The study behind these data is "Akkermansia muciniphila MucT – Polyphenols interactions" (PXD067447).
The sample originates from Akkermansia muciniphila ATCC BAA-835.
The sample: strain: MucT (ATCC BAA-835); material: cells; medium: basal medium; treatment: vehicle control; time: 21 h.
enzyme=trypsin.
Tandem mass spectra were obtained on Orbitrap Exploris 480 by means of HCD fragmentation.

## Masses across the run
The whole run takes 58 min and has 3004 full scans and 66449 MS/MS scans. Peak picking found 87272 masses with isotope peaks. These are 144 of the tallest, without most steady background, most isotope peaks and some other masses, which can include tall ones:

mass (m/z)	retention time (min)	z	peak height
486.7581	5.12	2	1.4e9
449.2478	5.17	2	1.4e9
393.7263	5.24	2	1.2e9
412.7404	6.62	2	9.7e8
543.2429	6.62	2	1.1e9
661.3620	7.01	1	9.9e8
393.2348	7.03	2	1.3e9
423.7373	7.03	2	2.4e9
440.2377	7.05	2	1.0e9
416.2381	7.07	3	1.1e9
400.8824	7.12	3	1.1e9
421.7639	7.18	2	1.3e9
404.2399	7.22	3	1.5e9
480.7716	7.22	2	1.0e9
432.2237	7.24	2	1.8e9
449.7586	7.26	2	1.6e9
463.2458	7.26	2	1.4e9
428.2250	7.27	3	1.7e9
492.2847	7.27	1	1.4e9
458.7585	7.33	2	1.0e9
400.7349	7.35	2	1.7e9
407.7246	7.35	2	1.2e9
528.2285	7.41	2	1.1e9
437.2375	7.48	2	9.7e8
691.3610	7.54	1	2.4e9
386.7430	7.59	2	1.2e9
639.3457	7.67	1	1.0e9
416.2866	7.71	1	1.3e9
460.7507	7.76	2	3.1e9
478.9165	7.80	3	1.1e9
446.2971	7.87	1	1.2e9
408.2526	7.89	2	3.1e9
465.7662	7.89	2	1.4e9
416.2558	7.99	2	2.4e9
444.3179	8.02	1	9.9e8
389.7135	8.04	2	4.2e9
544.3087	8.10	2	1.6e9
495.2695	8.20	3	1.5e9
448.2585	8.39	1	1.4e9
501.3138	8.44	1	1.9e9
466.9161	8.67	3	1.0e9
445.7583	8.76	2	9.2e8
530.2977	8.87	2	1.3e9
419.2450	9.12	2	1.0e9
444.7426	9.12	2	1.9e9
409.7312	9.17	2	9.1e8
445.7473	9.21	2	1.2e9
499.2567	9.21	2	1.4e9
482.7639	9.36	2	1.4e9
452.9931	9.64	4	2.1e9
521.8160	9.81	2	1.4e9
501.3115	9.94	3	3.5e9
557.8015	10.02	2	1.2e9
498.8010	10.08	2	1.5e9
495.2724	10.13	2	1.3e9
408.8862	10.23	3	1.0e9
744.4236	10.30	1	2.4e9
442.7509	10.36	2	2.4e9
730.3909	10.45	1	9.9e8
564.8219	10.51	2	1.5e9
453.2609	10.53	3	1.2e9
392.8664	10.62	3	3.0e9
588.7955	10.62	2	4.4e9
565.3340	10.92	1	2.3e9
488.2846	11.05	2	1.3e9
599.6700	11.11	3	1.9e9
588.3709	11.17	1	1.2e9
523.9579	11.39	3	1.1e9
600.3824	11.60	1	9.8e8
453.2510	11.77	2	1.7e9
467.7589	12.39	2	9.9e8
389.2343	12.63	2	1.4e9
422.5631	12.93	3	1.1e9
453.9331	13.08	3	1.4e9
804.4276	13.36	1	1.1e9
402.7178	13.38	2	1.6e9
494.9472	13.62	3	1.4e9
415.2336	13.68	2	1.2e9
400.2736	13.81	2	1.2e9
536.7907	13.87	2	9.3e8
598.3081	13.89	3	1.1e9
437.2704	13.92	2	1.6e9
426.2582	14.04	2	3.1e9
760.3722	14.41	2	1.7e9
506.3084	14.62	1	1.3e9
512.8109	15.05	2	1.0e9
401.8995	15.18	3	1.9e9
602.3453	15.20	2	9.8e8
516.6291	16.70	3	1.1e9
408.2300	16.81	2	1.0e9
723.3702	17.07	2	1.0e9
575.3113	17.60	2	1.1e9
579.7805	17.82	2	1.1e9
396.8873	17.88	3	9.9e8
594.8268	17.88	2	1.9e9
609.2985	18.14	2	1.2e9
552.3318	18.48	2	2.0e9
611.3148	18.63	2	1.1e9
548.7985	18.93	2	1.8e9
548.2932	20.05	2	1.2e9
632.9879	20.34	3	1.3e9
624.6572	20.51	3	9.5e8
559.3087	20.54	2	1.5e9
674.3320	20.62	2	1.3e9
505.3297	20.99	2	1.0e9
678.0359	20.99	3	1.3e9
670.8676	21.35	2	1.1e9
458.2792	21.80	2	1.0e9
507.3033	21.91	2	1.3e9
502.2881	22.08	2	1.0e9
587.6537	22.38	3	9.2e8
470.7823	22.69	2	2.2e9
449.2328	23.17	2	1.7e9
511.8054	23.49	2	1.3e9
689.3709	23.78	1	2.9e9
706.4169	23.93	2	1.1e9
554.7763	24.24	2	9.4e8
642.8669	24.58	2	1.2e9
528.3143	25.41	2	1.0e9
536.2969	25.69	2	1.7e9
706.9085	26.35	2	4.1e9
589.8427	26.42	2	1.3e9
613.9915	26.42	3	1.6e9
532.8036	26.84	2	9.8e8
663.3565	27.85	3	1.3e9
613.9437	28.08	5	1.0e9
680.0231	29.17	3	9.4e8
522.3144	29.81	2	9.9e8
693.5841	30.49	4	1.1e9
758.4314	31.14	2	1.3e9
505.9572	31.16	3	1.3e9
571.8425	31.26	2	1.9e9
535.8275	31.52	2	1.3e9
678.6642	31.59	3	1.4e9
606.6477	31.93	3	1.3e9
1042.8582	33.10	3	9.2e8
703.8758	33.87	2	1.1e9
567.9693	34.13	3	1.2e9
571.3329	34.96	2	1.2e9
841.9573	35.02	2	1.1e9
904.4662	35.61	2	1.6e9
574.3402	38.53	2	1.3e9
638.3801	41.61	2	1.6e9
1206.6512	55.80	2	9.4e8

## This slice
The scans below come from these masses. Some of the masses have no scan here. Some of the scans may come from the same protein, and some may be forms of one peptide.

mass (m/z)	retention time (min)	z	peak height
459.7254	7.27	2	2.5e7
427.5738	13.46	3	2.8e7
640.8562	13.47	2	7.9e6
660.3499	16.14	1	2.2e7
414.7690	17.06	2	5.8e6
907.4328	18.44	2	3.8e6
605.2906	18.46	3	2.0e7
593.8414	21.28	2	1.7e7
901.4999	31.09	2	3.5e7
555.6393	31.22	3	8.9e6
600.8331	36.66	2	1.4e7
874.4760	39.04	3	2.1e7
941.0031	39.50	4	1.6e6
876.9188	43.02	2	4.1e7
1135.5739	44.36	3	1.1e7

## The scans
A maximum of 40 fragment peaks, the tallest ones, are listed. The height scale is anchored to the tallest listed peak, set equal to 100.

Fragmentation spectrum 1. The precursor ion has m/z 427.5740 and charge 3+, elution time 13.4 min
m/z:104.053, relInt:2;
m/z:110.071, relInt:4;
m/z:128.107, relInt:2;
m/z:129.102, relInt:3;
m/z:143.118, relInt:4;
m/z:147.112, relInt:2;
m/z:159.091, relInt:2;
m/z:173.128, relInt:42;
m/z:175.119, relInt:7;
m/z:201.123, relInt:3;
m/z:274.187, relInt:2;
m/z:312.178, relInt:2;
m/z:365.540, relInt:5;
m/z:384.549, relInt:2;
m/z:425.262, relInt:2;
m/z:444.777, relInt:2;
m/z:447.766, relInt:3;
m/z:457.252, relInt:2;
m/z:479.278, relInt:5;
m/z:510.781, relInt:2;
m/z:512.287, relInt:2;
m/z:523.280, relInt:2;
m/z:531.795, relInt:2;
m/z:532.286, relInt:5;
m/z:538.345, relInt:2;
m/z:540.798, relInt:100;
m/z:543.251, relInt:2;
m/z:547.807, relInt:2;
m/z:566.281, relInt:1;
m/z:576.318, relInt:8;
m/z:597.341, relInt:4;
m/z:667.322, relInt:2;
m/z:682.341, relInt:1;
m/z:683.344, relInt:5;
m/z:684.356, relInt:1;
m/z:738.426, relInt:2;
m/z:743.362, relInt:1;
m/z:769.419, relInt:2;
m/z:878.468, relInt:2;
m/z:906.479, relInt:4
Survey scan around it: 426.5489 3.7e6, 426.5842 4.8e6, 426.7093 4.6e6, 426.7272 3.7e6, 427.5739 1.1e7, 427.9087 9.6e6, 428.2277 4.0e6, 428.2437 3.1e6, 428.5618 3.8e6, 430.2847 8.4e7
Candidate peptides: {"SIGERAEILHR": 0.99}
Source protein: L-glutamate gamma-semialdehyde dehydrogenase (Amuc_2066, B2UPA5)
Assignments: imm. H 110.071, a2 173.128, y1 175.119, b2 201.123, y2 312.178, y3 425.262, y7(2+) 447.766, y8(2+) 512.287, y9-18(2+) 531.795, y9-17(2+) 532.286, y4 538.345, y9(2+) 540.798, y10(2+) 597.341, y6 738.426, b7 743.362

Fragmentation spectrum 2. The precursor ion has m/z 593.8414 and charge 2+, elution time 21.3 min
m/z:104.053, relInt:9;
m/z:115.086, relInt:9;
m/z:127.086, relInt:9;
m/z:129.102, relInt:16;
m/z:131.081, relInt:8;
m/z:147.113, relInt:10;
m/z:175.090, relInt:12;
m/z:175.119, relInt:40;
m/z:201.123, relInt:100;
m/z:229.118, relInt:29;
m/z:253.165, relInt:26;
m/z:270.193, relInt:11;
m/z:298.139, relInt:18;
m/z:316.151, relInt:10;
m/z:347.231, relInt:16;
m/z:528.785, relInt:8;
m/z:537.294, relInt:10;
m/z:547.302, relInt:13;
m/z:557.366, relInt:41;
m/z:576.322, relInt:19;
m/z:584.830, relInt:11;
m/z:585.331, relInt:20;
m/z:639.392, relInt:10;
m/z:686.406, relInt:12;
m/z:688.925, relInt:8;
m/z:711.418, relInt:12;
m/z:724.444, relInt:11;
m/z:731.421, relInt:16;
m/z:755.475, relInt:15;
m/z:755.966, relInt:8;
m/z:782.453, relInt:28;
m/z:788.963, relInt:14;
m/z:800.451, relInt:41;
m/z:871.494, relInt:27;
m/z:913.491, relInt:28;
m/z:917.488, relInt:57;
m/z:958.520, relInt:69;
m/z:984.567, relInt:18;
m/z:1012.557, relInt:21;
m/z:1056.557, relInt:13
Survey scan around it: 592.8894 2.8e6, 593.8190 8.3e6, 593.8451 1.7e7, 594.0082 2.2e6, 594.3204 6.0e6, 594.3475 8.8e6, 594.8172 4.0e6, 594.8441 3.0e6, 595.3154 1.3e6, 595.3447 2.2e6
Candidate peptides: {"IRGEAIAAMVR": 0.99}
Source protein: L-glutamate gamma-semialdehyde dehydrogenase (Amuc_2066, B2UPA5)
Assignments: imm. M 104.053, y1 175.119, b2-17 253.165, b2 270.193, y10-17(2+) 528.785, y10(2+) 537.294, y5 547.302, precursor-18(2+) 584.830, precursor-17(2+) 585.331, b7 711.418, y7 731.421, b8 782.453, b9 913.491, y9 917.488, a10 984.567, b10 1012.557, y10-17 1056.557
Probable second peptide in the scan: DLSANEPITVK, 2+, precursor 593.82. Ions: y1 147.113, b2 229.118, b3 316.151, y3 347.231, y5 557.366, y6 686.406, y7 800.451, y8 871.494, y9 958.520

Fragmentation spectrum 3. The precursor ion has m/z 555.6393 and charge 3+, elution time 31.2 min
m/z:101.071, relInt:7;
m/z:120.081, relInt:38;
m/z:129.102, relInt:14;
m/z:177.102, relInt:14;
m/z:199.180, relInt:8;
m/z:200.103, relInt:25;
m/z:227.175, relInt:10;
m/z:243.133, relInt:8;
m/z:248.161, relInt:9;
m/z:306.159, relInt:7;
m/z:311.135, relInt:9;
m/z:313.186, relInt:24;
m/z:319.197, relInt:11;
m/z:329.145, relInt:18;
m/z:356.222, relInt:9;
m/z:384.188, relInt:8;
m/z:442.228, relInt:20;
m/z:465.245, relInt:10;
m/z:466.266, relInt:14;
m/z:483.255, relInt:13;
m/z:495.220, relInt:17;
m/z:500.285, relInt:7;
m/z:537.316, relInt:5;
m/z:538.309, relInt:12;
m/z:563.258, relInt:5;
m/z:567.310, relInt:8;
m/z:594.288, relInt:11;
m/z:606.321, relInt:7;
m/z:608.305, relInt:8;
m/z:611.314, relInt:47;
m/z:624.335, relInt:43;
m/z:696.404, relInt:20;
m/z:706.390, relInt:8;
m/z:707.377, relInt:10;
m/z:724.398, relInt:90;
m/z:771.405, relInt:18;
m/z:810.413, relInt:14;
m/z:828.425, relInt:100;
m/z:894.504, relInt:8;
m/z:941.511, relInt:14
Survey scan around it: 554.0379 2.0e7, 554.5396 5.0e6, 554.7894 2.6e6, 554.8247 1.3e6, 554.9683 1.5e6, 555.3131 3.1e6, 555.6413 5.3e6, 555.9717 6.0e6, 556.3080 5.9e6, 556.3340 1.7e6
Candidate peptides: {"ELRPDLHVLAETSGK": 0.85, "anything else": 0.15}
Source protein: L-glutamate gamma-semialdehyde dehydrogenase (Amuc_2066, B2UPA5)
Assignments: y1-18 129.102, b2 243.133, b5(2+) 306.159, int(DLHV) 465.245, b9(2+) 537.316, b5-17 594.288, b5 611.314, a6 696.404, b6-18 706.390, b6-17 707.377, b6 724.398, y9 941.511

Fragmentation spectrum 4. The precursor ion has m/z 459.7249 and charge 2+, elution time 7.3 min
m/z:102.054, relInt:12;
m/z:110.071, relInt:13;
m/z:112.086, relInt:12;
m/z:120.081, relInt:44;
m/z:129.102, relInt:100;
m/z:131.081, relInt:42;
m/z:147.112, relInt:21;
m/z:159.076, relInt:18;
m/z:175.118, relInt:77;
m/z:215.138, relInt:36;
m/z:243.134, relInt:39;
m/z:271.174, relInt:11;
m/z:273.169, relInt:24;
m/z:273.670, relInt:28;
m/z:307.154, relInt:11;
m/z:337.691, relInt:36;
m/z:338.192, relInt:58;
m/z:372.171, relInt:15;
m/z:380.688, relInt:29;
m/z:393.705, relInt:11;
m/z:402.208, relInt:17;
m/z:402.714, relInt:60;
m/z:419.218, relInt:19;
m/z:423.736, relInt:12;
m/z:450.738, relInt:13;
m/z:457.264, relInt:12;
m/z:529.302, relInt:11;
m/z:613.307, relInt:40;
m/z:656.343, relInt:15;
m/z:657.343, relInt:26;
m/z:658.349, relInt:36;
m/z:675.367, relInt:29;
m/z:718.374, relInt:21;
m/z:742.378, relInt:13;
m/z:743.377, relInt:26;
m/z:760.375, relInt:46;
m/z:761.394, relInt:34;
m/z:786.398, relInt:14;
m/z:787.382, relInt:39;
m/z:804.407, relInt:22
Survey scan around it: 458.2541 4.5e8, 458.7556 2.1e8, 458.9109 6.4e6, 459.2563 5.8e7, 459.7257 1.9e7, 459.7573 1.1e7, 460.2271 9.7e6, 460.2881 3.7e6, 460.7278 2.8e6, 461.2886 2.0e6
Candidate peptides: {"SAFGHSGQK": 0.99}
Source protein: L-glutamate gamma-semialdehyde dehydrogenase (Amuc_2066, B2UPA5)
Assignments: imm. H 110.071, imm. F 120.081, y1-18 129.102, a2 131.081, y1 147.112, b2 159.076, y6(2+) 307.154, y7-17(2+) 372.171, y7(2+) 380.688, y4 419.218, y6 613.307, y7 760.375

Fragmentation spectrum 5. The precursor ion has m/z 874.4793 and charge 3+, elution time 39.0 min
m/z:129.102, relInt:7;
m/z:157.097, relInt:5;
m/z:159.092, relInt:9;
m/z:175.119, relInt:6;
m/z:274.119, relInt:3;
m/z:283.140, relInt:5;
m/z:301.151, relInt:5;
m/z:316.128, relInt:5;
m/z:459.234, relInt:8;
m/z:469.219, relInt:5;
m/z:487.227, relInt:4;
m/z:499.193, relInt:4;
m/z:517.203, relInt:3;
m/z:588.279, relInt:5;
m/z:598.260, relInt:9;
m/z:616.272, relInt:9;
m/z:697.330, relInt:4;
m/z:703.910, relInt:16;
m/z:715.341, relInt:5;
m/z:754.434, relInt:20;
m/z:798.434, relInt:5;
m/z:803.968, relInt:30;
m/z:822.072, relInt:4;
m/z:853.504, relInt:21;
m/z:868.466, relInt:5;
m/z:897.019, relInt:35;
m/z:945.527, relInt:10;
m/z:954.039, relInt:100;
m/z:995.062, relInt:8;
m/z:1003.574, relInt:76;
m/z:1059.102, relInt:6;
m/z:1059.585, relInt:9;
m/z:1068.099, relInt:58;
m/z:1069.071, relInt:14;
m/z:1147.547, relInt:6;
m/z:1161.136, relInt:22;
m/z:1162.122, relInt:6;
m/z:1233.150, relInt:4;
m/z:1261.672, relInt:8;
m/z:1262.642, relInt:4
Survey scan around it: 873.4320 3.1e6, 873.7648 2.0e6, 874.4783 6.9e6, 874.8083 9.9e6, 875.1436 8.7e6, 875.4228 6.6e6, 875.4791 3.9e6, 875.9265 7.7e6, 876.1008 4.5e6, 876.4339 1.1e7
Candidate peptides: {"VGGSWEVNSVVTPLIREPEGNLLR": 0.90}
Source protein: L-glutamate gamma-semialdehyde dehydrogenase (Amuc_2066, B2UPA5)
Assignments: a2 129.102, b2 157.097, imm. W 159.092, y1 175.119, int(SW) 274.119, b4-18 283.140, b4 301.151, int(WE) 316.128, a5 459.234, b5-18 469.219, b5 487.227, a6 588.279, b6-18 598.260, b6 616.272, b7-18 697.330, y12(2+) 703.910, b7 715.341, y13(2+) 754.434, y14(2+) 803.968, y15(2+) 853.504, precursor-18(3+) 868.466, y16(2+) 897.019, y17-17(2+) 945.527, y17(2+) 954.039, y18-17(2+) 995.062, y18(2+) 1003.574, y19-17(2+) 1059.585, y19(2+) 1068.099, y20(2+) 1161.136, y23(2+) 1261.672

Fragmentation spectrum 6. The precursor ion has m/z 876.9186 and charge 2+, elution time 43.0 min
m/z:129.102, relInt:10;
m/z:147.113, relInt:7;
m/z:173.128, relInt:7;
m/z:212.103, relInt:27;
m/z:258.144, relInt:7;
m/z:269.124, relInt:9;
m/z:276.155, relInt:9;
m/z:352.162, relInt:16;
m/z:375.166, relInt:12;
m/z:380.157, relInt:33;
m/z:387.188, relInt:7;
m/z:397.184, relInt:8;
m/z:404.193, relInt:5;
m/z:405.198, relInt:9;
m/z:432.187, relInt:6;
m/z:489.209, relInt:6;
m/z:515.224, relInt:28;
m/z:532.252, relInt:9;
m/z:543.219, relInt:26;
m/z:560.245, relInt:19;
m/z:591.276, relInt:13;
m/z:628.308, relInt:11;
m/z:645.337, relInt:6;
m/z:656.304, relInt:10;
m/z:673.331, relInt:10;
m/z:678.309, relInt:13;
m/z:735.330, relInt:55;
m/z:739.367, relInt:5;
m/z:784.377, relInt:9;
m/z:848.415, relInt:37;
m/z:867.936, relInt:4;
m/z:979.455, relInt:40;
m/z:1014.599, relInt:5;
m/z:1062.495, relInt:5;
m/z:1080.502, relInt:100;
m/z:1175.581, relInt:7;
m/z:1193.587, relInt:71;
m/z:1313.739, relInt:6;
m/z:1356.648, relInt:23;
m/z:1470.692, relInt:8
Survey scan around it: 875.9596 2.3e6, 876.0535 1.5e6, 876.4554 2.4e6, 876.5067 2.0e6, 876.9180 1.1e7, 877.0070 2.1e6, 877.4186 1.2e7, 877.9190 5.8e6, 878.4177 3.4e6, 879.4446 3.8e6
Candidate peptides: {"AGGPNYLTMLGSWEEK": 0.99}
Source protein: L-glutamate gamma-semialdehyde dehydrogenase (Amuc_2066, B2UPA5)
Assignments: y1-18 129.102, y1 147.113, int(PN) 212.103, y2-18 258.144, int(GPN) 269.124, y2 276.155, int(PNY) 375.166, b5-17 380.157, y3-18 387.188, b5 397.184, y3 405.198, int(GPNY) 432.187, a6 532.252, b6-17 543.219, b6 560.245, y4 591.276, a7 645.337, b7-17 656.304, b7 673.331, y5 678.309, y6 735.330, y13(2+) 784.377, y7 848.415, y8 979.455, y9-18 1062.495, y9 1080.502, y10-18 1175.581, y10 1193.587, y11 1356.648, y12 1470.692

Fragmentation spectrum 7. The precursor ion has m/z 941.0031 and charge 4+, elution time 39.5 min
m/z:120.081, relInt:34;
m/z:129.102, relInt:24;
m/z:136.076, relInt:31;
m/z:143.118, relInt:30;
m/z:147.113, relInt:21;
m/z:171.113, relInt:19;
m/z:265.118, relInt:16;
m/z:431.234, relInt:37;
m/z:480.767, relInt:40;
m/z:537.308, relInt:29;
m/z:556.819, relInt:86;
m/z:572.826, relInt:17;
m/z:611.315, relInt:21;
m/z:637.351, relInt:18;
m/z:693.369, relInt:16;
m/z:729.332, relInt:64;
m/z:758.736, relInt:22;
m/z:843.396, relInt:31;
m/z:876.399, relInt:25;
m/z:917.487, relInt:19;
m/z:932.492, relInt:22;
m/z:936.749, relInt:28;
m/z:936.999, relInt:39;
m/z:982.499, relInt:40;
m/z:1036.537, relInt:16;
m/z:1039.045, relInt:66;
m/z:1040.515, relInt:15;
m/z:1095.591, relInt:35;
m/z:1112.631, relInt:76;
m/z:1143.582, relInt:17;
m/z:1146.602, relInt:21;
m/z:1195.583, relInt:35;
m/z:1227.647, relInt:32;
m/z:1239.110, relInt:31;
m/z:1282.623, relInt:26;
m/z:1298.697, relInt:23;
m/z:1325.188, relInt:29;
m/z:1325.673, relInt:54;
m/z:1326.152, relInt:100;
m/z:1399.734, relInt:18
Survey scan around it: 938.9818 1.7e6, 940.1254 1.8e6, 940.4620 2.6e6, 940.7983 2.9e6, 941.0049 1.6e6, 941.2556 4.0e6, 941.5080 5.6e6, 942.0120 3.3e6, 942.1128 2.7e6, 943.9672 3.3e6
Candidate peptides: {"ELRPDLHVLAETSGKDAMIITATADPDQAVKDLVK": 0.90}
Source protein: L-glutamate gamma-semialdehyde dehydrogenase (Amuc_2066, B2UPA5)
Assignments: y1-18 129.102, int(AV-28) 143.118, y1 147.113, int(AV) 171.113, b7(2+) 431.234, b8(2+) 480.767, b9(2+) 537.308, y10(2+) 556.819, b10(2+) 572.826, b5 611.315, b11(2+) 637.351, precursor-17(4+) 936.749, precursor-17(4+) iso1 936.999, b18(2+) 982.499, b19(2+) 1039.045, b20(2+) 1095.591, y10 1112.631, y11 1227.647, y12 1298.697, b25(2+) 1325.188, y13 1399.734

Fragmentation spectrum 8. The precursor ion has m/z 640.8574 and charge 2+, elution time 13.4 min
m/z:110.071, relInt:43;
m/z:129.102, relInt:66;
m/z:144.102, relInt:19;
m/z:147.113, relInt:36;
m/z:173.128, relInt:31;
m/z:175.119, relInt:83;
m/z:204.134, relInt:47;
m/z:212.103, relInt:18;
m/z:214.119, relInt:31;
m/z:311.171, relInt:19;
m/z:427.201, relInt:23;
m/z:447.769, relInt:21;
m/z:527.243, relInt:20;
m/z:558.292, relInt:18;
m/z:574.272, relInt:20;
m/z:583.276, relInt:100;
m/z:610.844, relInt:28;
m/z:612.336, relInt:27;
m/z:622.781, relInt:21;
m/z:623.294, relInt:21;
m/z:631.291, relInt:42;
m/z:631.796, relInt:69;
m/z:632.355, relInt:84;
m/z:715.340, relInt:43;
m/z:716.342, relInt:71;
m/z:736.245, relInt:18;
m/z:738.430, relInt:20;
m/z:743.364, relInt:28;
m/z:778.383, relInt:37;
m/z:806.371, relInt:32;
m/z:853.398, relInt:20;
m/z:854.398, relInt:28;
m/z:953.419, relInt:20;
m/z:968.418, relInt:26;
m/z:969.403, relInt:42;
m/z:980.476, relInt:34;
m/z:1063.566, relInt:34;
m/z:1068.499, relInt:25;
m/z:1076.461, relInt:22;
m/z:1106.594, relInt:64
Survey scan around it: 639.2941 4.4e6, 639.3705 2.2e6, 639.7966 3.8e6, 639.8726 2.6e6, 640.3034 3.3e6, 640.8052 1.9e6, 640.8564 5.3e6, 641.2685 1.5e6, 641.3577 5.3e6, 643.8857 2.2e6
Same neutral mass as scan 1, in a different charge state and at about the same time. Shared peaks include scan 1's b7, y1, y6 and y7(2+).
Candidate peptides: {"SIGERAEILHR": 0.90}
Source protein: L-glutamate gamma-semialdehyde dehydrogenase (Amuc_2066, B2UPA5)
Assignments: imm. H 110.071, a2 173.128, y1 175.119, y7(2+) 447.769, precursor-17(2+) 632.355, y6 738.430, b7 743.364, y9-17 1063.566, b10 1106.594

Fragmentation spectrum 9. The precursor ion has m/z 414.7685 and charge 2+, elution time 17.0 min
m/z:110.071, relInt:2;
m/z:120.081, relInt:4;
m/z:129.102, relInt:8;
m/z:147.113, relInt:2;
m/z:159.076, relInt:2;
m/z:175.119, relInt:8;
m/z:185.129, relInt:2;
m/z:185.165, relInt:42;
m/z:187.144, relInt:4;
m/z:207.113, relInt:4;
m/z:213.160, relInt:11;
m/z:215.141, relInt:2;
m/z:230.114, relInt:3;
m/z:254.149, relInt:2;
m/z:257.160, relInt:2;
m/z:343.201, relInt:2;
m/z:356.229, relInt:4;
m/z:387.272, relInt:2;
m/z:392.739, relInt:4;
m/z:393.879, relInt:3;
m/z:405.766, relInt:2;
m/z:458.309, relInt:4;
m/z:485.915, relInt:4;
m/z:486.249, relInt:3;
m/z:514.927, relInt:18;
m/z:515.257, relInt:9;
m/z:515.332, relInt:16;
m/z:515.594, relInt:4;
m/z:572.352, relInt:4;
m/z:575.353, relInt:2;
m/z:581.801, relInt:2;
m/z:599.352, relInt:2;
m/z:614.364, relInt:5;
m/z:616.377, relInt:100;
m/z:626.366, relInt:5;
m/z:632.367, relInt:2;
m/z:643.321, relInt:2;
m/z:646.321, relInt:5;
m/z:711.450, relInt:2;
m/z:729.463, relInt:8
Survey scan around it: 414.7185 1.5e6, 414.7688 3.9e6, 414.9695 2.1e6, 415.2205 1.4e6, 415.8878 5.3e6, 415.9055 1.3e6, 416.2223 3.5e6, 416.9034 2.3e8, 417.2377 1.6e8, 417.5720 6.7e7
Candidate peptides: {"VITGAIVR": 0.99}
Source protein: L-glutamate gamma-semialdehyde dehydrogenase (Amuc_2066, B2UPA5)
Assignments: int(TG) 159.076, y1 175.119, int(AI) 185.129, a2 185.165, int(IT-28) 187.144, b2 213.160, int(IT) 215.141, int(TGA) 230.114, y2-17 257.160, y7-18(2+) 356.229, y3 387.272, precursor-18(2+) 405.766, y4 458.309, y5 515.332, y6-17 599.352, y6 616.377, y7-18 711.450, y7 729.463

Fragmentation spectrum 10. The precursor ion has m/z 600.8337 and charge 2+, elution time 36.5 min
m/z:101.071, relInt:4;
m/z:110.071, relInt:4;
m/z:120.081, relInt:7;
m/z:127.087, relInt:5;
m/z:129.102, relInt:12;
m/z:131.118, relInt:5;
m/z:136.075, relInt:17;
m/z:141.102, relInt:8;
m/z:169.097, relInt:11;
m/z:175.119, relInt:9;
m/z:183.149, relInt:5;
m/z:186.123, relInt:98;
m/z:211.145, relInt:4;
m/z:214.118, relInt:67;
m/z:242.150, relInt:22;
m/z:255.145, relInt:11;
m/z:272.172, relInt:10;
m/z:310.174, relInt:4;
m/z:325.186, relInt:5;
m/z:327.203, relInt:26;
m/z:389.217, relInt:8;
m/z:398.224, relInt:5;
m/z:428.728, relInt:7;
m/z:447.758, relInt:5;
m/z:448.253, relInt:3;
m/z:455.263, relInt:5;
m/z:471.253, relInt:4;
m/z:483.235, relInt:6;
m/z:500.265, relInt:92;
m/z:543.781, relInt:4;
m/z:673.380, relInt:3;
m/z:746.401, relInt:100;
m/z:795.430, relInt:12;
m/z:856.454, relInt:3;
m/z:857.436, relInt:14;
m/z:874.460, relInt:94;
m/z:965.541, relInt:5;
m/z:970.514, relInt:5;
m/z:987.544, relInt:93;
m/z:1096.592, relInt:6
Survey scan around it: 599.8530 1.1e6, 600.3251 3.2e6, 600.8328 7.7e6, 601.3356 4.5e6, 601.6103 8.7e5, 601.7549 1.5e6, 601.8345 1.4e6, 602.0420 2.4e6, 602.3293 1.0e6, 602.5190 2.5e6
Candidate peptides: {"NVLQFVPMPR": 0.99}
Source protein: L-glutamate gamma-semialdehyde dehydrogenase (Amuc_2066, B2UPA5)
Assignments: imm. Q 101.071, imm. F 120.081, y1 175.119, a2 186.123, b2 214.118, int(LQ) 242.150, y2-17 255.145, y2 272.172, b3-17 310.174, b3 327.203, int(LQF) 389.217, b4 455.263, y4-17 483.235, y4 500.265, y6 746.401, y7-17 857.436, y7 874.460, y8-17 970.514, y8 987.544

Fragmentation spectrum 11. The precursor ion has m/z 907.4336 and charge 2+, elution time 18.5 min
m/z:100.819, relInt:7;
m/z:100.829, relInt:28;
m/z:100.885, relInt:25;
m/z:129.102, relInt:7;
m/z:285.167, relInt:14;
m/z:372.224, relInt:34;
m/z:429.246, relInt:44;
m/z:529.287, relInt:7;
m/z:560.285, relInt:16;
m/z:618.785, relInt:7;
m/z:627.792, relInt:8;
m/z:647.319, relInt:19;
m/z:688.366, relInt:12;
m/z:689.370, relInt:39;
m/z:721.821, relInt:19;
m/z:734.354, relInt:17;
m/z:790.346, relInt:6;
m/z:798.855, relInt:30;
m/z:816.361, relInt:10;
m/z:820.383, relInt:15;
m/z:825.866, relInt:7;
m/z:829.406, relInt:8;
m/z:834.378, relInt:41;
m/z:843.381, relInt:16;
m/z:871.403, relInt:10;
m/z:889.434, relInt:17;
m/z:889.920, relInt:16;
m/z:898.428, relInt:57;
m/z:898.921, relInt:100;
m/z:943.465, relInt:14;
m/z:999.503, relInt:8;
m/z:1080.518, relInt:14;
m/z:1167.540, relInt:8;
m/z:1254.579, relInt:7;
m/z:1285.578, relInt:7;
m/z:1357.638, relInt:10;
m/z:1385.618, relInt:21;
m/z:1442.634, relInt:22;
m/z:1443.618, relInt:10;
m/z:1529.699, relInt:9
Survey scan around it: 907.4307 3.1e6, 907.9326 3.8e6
Candidate peptides: {"RQPFGGWNHSSMGPGAK": 0.99}
Source protein: L-glutamate gamma-semialdehyde dehydrogenase (Amuc_2066, B2UPA5)
Assignments: y1-18 129.102, b2 285.167, y4 372.224, y5 429.246, b4 529.287, y6 560.285, b11-18(2+) 618.785, b11(2+) 627.792, y7 647.319, b13(2+) 721.821, y8 734.354, b15-17(2+) 790.346, b15(2+) 798.855, y16-18(2+) 820.383, b16-17(2+) 825.866, b7 829.406, b16(2+) 834.378, y9 871.403, precursor-18(2+) 898.428, precursor-17(2+) 898.921, b8 943.465, b9 1080.518, b10 1167.540, b11 1254.579, y13 1285.578, b12 1385.618, b13 1442.634, y15 1529.699

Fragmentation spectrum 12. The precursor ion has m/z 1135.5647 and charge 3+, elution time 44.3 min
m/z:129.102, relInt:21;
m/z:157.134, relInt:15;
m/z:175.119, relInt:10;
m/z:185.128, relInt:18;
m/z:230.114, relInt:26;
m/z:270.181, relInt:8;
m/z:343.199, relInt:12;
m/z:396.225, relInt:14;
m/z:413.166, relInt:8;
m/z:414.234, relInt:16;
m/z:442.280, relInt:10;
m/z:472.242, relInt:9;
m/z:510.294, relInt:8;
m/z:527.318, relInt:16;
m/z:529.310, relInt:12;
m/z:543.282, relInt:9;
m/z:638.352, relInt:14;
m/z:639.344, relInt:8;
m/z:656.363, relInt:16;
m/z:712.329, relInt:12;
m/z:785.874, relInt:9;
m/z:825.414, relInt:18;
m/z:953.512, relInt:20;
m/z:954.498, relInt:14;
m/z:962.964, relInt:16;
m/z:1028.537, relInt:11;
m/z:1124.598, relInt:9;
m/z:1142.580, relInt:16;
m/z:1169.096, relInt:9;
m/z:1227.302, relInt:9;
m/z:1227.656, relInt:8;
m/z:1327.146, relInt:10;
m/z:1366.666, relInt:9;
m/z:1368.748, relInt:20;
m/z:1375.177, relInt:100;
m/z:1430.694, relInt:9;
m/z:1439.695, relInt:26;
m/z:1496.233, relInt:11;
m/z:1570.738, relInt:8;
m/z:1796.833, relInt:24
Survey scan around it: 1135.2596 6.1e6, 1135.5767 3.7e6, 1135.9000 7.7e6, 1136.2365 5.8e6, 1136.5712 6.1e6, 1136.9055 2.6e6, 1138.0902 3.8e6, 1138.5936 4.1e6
Candidate peptides: {"ALTQLEPGEEWLLKPEPSEDNPCLWSPGIR": 0.90}
Source protein: L-glutamate gamma-semialdehyde dehydrogenase (Amuc_2066, B2UPA5)
Assignments: a2 157.134, y1 175.119, b2 185.128, int(TQ) 230.114, int(LTQ) 343.199, b4-18 396.225, int(EPGE) 413.166, b4 414.234, y4 442.280, int(TQLE) 472.242, b5-17 510.294, b5 527.318, y5 529.310, b6-18 638.352, b6-17 639.344, b6 656.363, int(PGEEWL) 712.329, y14(2+) 785.874, y17(2+) 962.964, y9 1028.537, y10 1142.580, y20(2+) 1169.096, y24-17(2+) 1366.666, y24(2+) 1375.177, y25-18(2+) 1430.694, y25(2+) 1439.695, y26(2+) 1496.233, y14 1570.738, y16 1796.833

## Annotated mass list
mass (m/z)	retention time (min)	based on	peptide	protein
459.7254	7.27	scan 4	SAFGHSGQK	L-glutamate gamma-semialdehyde dehydrogenase (B2UPA5)
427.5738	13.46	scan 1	SIGERAEILHR	L-glutamate gamma-semialdehyde dehydrogenase (B2UPA5)
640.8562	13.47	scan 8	SIGERAEILHR	L-glutamate gamma-semialdehyde dehydrogenase (B2UPA5)
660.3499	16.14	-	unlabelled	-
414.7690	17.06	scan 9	VITGAIVR	L-glutamate gamma-semialdehyde dehydrogenase (B2UPA5)
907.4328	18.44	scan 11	RQPFGGWNHSSMGPGAK	L-glutamate gamma-semialdehyde dehydrogenase (B2UPA5)
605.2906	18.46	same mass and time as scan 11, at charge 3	RQPFGGWNHSSMGPGAK	L-glutamate gamma-semialdehyde dehydrogenase (B2UPA5)
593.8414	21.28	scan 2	IRGEAIAAMVR	L-glutamate gamma-semialdehyde dehydrogenase (B2UPA5)
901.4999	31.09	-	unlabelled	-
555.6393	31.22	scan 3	ELRPDLHVLAETSGK	L-glutamate gamma-semialdehyde dehydrogenase (B2UPA5)
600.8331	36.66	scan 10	NVLQFVPMPR	L-glutamate gamma-semialdehyde dehydrogenase (B2UPA5)
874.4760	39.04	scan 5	VGGSWEVNSVVTPLIREPEGNLLR	L-glutamate gamma-semialdehyde dehydrogenase (B2UPA5)
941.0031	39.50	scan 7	ELRPDLHVLAETSGKDAMIITATADPDQAVKDLVK	L-glutamate gamma-semialdehyde dehydrogenase (B2UPA5)
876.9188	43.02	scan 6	AGGPNYLTMLGSWEEK	L-glutamate gamma-semialdehyde dehydrogenase (B2UPA5)
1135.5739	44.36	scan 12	ALTQLEPGEEWLLKPEPSEDNPCLWSPGIR	L-glutamate gamma-semialdehyde dehydrogenase (B2UPA5)

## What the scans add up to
- Scans 1, 2, 3, 4, 5, 6, 7, 8, 9, 10, 11 and 12: 11 peptides of L-glutamate gamma-semialdehyde dehydrogenase (Amuc_2066, B2UPA5). These scans cover residues 587-597, 605-615, 713-722, 752-795, 827-880 and 950-990 of its 1193 residues.